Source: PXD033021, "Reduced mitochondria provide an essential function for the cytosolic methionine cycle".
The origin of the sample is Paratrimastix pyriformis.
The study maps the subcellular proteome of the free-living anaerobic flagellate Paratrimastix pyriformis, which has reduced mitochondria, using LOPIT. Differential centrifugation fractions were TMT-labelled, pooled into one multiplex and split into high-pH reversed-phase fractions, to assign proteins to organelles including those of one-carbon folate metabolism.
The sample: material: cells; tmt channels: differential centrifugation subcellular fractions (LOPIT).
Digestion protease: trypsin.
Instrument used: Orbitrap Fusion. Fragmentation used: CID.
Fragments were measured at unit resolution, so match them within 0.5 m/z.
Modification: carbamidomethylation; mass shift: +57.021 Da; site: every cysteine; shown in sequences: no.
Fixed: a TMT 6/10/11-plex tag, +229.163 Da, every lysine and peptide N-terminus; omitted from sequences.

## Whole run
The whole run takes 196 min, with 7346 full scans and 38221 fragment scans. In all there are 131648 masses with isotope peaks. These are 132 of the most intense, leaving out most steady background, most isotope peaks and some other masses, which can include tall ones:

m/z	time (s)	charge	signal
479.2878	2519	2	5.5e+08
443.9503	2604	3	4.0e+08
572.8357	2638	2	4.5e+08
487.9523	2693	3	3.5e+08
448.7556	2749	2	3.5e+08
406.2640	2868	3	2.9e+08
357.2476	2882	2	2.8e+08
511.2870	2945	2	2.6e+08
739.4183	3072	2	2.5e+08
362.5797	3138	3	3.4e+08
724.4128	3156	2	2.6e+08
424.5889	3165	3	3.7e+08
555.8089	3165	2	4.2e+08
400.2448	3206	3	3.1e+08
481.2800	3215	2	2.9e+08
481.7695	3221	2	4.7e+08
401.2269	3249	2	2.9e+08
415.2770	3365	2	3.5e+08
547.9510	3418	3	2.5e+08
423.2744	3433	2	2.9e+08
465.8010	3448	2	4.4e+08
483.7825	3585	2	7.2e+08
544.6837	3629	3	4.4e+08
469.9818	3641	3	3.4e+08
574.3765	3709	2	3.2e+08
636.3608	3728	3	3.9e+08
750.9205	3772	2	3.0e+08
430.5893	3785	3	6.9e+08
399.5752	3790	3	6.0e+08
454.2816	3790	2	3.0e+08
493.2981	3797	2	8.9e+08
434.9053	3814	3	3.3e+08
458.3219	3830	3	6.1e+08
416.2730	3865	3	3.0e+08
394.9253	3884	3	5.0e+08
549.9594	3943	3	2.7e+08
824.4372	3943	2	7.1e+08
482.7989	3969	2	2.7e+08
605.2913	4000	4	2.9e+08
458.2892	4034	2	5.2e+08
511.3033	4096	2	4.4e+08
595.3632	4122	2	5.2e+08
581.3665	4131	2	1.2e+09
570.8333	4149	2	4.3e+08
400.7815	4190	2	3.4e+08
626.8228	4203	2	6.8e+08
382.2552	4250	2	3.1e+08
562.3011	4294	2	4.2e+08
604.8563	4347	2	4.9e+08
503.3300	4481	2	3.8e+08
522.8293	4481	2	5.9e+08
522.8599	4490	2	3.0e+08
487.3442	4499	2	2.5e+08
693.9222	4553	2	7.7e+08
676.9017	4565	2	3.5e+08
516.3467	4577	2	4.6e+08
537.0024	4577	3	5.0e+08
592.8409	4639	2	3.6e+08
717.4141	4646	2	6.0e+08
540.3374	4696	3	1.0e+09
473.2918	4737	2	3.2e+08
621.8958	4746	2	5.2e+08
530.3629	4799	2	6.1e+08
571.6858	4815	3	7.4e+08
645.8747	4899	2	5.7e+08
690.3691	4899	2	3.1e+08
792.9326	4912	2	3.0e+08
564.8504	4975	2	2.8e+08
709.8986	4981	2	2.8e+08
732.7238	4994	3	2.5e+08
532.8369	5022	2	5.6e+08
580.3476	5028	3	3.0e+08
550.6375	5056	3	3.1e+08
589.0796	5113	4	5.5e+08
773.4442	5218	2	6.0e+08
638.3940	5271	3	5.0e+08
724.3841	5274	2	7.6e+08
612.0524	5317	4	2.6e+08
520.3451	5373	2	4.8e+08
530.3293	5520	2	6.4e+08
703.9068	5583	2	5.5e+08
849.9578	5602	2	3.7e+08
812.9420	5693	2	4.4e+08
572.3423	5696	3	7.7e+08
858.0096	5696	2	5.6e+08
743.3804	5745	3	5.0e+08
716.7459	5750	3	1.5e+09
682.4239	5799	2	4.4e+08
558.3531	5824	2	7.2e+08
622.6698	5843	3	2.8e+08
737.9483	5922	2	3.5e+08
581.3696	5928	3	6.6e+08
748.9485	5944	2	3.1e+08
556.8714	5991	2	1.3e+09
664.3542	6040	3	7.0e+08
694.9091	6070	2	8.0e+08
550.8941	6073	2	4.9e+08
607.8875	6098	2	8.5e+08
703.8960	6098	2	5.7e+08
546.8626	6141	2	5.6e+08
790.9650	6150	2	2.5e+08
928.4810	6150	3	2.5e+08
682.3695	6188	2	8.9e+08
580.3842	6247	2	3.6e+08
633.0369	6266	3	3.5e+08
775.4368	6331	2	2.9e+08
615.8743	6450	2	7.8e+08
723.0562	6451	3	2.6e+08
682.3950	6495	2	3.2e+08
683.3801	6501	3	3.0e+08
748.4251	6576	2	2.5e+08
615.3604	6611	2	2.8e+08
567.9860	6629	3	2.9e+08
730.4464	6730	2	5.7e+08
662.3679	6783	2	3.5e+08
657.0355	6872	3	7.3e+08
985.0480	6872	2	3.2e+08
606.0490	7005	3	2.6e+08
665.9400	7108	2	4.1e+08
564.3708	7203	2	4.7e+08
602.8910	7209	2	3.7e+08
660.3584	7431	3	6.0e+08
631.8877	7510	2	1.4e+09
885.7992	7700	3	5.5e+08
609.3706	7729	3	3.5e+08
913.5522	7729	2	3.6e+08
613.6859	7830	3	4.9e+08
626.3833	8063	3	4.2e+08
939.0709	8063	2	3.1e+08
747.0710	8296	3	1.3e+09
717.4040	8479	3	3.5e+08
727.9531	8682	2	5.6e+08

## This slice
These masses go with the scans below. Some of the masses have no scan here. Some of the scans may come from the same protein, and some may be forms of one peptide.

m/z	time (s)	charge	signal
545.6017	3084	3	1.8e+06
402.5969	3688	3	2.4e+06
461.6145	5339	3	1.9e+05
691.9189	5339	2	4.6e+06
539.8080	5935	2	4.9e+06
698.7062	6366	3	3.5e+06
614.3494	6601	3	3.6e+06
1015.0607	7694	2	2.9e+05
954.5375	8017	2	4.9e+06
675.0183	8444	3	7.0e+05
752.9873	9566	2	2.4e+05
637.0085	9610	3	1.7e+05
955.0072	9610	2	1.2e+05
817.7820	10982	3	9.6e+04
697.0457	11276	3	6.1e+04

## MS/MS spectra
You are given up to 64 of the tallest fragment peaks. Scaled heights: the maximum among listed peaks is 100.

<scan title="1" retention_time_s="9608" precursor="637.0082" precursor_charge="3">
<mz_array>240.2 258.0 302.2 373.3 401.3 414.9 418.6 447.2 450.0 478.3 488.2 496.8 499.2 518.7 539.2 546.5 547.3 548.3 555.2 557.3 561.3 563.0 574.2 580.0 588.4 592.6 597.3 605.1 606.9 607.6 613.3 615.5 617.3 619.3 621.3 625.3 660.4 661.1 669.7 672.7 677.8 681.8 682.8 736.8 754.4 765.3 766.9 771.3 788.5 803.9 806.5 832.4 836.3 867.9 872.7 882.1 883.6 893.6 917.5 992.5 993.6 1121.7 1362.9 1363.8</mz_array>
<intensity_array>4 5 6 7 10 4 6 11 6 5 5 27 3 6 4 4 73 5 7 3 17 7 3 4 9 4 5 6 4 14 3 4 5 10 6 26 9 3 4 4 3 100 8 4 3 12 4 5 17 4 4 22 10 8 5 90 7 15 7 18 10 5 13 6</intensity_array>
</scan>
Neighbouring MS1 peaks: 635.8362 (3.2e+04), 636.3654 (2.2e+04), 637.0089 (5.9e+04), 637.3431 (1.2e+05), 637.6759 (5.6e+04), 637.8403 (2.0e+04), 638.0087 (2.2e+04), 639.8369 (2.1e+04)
Proposed sequence: LYCVAGVEQLPFGVQ
Confidence: secure, 99%
Next best: none in contention
Assignments:
447.2  b6++
478.3  a2
496.8  b7++
547.3  y5
548.3  y5 isotope
561.3  b8++
625.3  b9++
660.4  y6
681.8  b10++
765.3  b4
788.5  y7
803.9  b12++
832.4  b13++
836.3  b5
882.1  b14++
893.6  b6
917.5  y8
992.5  b7
993.6  b7 isotope
1121.7  b8
1362.9  b10
1363.8  b10 isotope

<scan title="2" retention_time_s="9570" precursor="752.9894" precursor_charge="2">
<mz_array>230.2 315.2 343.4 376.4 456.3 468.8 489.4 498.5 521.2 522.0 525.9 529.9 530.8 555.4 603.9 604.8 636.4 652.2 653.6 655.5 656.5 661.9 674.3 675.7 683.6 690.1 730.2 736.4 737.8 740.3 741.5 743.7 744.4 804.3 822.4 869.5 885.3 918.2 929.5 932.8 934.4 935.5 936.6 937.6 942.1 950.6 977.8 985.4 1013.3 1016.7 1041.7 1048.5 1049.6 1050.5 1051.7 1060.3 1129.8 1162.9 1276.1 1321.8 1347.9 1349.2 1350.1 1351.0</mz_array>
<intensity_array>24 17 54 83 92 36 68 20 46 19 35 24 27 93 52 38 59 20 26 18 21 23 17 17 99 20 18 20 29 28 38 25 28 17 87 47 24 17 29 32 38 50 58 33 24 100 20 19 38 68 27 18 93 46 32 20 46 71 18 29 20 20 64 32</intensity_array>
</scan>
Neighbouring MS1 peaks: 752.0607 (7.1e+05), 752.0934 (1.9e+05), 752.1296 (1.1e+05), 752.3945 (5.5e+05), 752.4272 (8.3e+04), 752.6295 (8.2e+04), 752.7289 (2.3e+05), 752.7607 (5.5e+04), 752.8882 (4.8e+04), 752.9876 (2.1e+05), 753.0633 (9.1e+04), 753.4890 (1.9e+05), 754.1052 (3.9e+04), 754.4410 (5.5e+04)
Proposed sequence: LLVQWFLK
Confidence: secure, 99%
Next best: none in contention
Assignments:
315.2  a1
343.4  b1
376.4  y1
456.3  b2
489.4  y2
555.4  b3
636.4  y3
683.6  b4
822.4  y4
869.5  b5
950.6  y5
1016.7  b6
1049.6  y6
1050.5  y6 isotope
1129.8  b7
1162.9  y7

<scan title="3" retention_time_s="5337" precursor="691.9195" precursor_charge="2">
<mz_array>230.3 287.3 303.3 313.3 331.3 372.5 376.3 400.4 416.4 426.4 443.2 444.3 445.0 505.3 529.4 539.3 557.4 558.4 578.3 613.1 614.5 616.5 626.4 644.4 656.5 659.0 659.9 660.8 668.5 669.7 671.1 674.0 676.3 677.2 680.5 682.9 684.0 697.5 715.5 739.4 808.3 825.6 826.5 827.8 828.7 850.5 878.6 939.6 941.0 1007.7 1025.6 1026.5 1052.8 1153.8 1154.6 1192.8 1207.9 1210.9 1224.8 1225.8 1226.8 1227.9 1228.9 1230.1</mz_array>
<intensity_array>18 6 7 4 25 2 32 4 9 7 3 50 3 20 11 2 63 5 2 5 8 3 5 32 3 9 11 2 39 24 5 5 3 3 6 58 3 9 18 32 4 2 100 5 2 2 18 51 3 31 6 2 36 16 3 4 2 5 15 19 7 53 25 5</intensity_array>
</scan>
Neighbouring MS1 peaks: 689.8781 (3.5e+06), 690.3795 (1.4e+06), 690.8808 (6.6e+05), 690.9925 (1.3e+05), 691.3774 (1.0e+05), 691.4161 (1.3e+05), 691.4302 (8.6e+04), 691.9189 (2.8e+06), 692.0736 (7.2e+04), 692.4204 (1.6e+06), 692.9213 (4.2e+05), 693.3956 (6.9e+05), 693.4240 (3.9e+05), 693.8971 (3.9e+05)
Proposed sequence: TLISAYEK
Confidence: secure, 99%
Next best: none in contention
Assignments:
303.3  a1
331.3  b1
376.3  y1
416.4  a2
426.4  b2-H2O
444.3  b2
505.3  y2
529.4  a3
539.3  b3-H2O
557.4  b3
558.4  b3 isotope
616.5  a4
626.4  b4-H2O
644.4  b4
668.5  y3
682.9  prec-H2O++
697.5  b5-H2O
715.5  b5
739.4  y4
826.5  y5
878.6  b6
939.6  y6
1007.7  b7
1052.8  y7

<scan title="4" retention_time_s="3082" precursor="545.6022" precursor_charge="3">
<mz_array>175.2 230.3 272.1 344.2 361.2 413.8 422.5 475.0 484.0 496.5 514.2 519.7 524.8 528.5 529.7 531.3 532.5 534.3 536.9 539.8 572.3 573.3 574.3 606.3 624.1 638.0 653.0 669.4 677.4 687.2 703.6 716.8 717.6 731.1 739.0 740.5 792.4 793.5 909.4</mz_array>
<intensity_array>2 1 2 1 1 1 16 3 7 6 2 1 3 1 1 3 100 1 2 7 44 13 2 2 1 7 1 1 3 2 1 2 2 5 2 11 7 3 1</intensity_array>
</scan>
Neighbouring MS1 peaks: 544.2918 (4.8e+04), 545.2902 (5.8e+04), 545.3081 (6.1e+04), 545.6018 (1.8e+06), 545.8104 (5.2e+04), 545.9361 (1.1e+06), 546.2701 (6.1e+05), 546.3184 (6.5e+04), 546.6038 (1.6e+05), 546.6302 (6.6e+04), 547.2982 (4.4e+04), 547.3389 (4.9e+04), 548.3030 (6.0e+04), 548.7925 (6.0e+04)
Proposed sequence: TSMGADRDPNWR
Confidence: secure, 99%
Next best: none in contention
Assignments:
422.5  y6++
475.0  b7++
531.3  b3-H2O
532.5  b8++
539.8  prec-H2O+++
572.3  y4
573.3  y4 isotope
606.3  b4
638.0  b10++
677.4  b5
731.1  b11++
792.4  b6
793.5  b6 isotope

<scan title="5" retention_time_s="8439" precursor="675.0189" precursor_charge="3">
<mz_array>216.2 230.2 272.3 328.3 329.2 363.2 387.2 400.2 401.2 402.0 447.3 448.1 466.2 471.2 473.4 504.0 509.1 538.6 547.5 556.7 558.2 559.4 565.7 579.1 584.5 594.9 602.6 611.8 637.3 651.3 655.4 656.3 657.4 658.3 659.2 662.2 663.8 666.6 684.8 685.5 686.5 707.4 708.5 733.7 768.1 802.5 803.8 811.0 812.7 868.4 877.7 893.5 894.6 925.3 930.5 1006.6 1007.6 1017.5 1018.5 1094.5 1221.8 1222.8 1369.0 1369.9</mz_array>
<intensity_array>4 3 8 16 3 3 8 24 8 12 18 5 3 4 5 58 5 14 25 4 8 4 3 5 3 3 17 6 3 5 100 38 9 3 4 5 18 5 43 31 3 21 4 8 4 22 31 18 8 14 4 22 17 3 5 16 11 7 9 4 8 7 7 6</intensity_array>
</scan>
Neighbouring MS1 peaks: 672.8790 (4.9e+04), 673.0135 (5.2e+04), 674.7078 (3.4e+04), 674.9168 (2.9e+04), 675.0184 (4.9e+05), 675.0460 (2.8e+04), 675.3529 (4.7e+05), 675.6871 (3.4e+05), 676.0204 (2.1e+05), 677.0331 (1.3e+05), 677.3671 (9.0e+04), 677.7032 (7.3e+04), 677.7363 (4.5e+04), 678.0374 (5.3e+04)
Proposed sequence: YWQWLSQFPSAPQR
Confidence: secure, 99%
Next best: none in contention
Assignments:
328.3  y6++
400.2  y3
401.2  y3 isotope
402.0  y7++
447.3  b4++
471.2  y4
504.0  b5++
547.5  b6++
558.2  y5
559.4  y5 isotope
637.3  y6-H2O
655.4  y6
656.3  y6 isotope
684.8  b8++
707.4  b3
708.5  b3 isotope
733.7  b9++
802.5  y7
803.8  b11-H2O++
812.7  b11++
893.5  b4
930.5  y8
1006.6  b5
1007.6  b5 isotope
1017.5  y9

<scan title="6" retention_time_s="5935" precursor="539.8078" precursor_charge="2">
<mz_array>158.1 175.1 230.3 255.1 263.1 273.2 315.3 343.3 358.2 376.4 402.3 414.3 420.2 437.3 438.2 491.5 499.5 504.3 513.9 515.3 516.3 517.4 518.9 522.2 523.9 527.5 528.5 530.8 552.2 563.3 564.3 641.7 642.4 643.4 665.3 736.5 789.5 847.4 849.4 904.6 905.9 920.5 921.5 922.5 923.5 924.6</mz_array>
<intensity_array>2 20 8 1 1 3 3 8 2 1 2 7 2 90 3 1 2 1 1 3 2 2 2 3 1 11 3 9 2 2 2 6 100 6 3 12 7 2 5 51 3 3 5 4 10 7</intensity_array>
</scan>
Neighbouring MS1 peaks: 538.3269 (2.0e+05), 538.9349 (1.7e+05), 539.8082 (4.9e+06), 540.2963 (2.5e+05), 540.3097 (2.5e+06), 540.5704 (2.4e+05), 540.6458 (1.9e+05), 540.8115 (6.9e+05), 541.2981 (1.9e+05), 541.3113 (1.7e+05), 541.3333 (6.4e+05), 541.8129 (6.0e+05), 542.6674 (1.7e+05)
Proposed sequence: LAIDFDR
Confidence: secure, 99%
Next best: none in contention
Assignments:
175.1  y1
273.2  y2-NH3
315.3  a1
343.3  b1
414.3  b2
437.3  y3
438.2  y3 isotope
527.5  b3
528.5  b3 isotope
530.8  prec-H2O++
552.2  y4
642.4  b4
643.4  b4 isotope
665.3  y5
736.5  y6
789.5  b5
904.6  b6

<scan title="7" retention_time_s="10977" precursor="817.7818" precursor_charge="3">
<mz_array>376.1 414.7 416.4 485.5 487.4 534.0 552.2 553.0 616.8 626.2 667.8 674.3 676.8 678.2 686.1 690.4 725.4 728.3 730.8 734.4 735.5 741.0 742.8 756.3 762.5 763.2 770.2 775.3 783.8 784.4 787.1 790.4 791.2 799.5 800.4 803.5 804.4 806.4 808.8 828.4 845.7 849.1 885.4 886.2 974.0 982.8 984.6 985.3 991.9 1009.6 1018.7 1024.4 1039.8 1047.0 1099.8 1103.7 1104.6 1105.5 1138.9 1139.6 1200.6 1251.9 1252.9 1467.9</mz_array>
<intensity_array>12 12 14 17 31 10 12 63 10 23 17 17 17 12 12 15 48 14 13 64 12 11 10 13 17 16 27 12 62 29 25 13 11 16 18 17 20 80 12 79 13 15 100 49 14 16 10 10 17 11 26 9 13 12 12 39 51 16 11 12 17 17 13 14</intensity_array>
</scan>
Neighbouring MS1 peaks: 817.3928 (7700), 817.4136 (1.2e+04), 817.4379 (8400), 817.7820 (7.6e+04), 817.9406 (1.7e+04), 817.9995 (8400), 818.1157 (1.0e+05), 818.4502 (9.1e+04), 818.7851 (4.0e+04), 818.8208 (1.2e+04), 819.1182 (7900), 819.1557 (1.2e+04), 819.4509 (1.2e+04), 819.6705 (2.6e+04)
Proposed sequence: AAIGTFSNIFTDVGPMLAGLAR
Confidence: secure, 99%
Next best: none in contention
Assignments:
416.4  y4
485.5  b3
487.4  y5
553.0  b9++
674.3  y13++
676.8  b11++
725.4  b12-H2O++
734.4  b12++
762.5  a6
783.8  b13++
790.4  b6
803.5  b14-H2O++
828.4  y8
885.4  y9
886.2  y9 isotope
984.6  y10
1009.6  b18-H2O++
1018.7  b18++
1047.0  b19++
1099.8  y11
1103.7  b20++
1104.6  b9
1105.5  b9 isotope
1200.6  y12
1251.9  b10
1252.9  b10 isotope
1467.9  b12

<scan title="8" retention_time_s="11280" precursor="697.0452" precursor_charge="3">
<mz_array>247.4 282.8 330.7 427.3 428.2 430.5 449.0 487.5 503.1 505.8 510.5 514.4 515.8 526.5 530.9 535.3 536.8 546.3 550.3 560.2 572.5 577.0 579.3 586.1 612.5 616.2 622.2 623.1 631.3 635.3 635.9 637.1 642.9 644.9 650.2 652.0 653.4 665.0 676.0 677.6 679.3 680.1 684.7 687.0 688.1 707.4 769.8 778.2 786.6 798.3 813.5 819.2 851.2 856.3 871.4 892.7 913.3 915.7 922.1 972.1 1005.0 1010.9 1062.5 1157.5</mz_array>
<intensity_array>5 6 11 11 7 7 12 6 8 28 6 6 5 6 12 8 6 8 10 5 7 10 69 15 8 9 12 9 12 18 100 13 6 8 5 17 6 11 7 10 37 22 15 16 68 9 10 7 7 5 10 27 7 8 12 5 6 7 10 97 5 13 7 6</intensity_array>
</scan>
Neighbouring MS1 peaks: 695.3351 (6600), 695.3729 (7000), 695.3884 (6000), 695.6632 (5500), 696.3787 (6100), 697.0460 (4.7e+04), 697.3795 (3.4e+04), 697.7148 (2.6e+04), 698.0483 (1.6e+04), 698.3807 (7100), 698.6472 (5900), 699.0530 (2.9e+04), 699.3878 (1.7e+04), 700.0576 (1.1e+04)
Proposed sequence: DLQTPLIFLMGQDQLQ
Confidence: probable, 90%
Next best: none in contention
Assignments:
503.1  y4
505.8  b7++
579.3  b8++
586.1  b3
631.3  y5
635.9  b9++
688.1  y6
819.2  y7
972.1  b15++
1157.5  b8

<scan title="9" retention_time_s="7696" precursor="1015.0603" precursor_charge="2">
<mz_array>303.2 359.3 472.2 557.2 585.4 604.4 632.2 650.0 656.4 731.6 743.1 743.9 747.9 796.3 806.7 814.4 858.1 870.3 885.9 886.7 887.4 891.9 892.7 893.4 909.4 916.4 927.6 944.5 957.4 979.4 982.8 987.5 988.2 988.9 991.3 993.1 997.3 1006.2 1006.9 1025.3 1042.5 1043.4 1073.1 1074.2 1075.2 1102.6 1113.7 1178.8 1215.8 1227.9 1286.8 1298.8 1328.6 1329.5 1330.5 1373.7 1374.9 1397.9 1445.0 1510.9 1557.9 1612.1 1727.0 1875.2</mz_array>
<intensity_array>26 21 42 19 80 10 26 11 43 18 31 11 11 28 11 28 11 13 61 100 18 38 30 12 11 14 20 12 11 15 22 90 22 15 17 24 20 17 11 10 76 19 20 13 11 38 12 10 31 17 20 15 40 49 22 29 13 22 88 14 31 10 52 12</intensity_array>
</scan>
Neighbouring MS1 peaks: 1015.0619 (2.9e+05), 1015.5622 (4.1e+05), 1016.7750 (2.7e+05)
Proposed sequence: ELIASAIDANAVLTDQR
Confidence: secure, 99%
Next best: none in contention
Assignments:
303.2  y2
359.3  b1
472.2  b2
557.2  a3
585.4  b3
632.2  y5
656.4  b4
731.6  y6
796.3  b6-H2O
814.4  b6
909.4  b7-H2O
916.4  y8
927.6  b7
987.5  y9
1006.2  prec-H2O++
1006.9  prec-NH3++
1042.5  b8
1043.4  b8 isotope
1102.6  y10
1113.7  b9
1215.8  y11
1227.9  b10
1286.8  y12
1298.8  b11
1373.7  y13
1374.9  y13 isotope
1397.9  b12
1445.0  y14
1510.9  b13
1557.9  y15
1612.1  b14
1727.0  b15

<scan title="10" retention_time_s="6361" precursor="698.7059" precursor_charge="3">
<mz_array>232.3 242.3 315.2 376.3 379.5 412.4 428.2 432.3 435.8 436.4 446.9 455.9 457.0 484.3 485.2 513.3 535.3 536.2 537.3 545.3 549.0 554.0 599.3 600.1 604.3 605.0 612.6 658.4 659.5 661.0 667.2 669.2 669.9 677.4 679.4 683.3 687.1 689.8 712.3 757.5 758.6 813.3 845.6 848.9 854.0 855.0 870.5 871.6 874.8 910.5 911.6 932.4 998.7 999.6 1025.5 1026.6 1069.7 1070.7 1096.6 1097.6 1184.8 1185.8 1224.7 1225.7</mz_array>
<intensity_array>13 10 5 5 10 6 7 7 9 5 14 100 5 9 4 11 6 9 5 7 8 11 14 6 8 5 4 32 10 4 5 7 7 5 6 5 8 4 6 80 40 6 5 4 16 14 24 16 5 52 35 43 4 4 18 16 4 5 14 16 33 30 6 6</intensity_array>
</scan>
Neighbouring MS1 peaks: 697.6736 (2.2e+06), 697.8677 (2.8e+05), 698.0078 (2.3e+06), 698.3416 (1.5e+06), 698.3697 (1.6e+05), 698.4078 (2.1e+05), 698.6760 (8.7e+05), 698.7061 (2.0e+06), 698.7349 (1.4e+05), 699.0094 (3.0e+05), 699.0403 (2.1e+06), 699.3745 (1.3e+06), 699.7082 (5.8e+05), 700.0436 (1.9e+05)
Proposed sequence: SDLLVIQADPTLDHDGR
Confidence: secure, 99%
Next best: none in contention
Assignments:
232.3  y2
379.5  b5++
432.3  b2
435.8  b6++
446.9  y12+++ or y8-H2O++
455.9  y8++
484.3  y4
513.3  y9++
535.3  b8++
545.3  b3
599.3  y5
600.1  y5 isotope
658.4  b4
659.5  b4 isotope
712.3  y6
757.5  b5
758.6  b5 isotope
813.3  y7
870.5  b6
871.6  b6 isotope
910.5  y8
911.6  y8 isotope
932.4  b15++
998.7  b7
1025.5  y9
1069.7  b8
1096.6  y10
1184.8  b9
1185.8  b9 isotope
1224.7  y11
1225.7  y11 isotope

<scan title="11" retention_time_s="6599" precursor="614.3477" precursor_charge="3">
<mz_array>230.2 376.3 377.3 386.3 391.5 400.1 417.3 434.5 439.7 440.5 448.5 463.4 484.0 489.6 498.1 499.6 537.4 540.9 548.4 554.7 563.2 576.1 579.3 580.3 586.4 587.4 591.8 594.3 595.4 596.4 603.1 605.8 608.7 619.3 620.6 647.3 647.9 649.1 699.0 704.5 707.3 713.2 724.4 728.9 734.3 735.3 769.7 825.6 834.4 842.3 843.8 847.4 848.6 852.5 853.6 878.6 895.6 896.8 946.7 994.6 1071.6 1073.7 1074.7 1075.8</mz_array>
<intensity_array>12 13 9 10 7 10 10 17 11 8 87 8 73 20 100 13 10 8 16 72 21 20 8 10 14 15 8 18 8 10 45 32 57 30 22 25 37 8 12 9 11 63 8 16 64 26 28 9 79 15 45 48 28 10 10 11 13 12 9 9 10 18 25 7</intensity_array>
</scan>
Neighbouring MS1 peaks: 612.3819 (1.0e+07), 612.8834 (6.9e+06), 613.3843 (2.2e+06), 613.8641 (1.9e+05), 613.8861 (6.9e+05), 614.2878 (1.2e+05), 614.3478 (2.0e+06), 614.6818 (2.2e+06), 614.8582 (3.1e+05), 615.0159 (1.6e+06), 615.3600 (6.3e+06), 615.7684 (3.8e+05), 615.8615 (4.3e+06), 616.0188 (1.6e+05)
Proposed sequence: RPAGLGNVLDAMIER
Confidence: secure, 99%
Next best: none in contention
Assignments:
386.3  b1
391.5  b6++
417.3  y3
448.5  b7++
498.1  b8++
537.4  b3-NH3
548.4  y4
554.7  b9++
603.1  b10-H2O++
608.7  prec-H2O+++
619.3  y5
647.3  b11++
713.2  b12++
724.4  b5
734.3  y6
735.3  y6 isotope
769.7  b13++
834.4  b14++
847.4  y7
848.6  y7 isotope
895.6  b7
994.6  b8

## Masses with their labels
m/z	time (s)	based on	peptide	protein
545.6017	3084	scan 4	TSMGADRDPNWR	E3 ubiquitin-protein ligase (A0ABQ8UN07)
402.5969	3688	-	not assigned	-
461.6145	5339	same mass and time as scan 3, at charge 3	TLISAYEK	E3 ubiquitin-protein ligase (A0ABQ8UN07)
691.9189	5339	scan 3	TLISAYEK	E3 ubiquitin-protein ligase (A0ABQ8UN07)
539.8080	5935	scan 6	LAIDFDR	E3 ubiquitin-protein ligase (A0ABQ8UN07)
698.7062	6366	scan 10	SDLLVIQADPTLDHDGR	E3 ubiquitin-protein ligase (A0ABQ8UN07)
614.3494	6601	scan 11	RPAGLGNVLDAMIER	E3 ubiquitin-protein ligase (A0ABQ8UN07)
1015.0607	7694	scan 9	ELIASAIDANAVLTDQR	E3 ubiquitin-protein ligase (A0ABQ8UN07)
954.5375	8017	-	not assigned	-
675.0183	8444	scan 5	YWQWLSQFPSAPQR	E3 ubiquitin-protein ligase (A0ABQ8UN07)
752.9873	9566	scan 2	LLVQWFLK	E3 ubiquitin-protein ligase (A0ABQ8UN07)
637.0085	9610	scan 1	LYCVAGVEQLPFGVQ	E3 ubiquitin-protein ligase (A0ABQ8UN07)
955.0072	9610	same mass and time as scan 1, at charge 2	LYCVAGVEQLPFGVQ	E3 ubiquitin-protein ligase (A0ABQ8UN07)
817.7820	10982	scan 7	AAIGTFSNIFTDVGPMLAGLAR	E3 ubiquitin-protein ligase (A0ABQ8UN07)
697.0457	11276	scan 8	DLQTPLIFLMGQDQLQ	E3 ubiquitin-protein ligase (A0ABQ8UN07)

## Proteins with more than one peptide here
- Scans 1, 2, 3, 4, 5, 6, 7, 8, 9, 10 and 11: 11 peptides of E3 ubiquitin-protein ligase (PAPYR_3188, A0ABQ8UN07). These scans cover residues 315-330, 347-360, 610-626, 784-791, 1005-1011, 1460-1474, 1807-1821, 1865-1876, 2132-2139, 2784-2805 and 2833-2849 of its 4819 residues.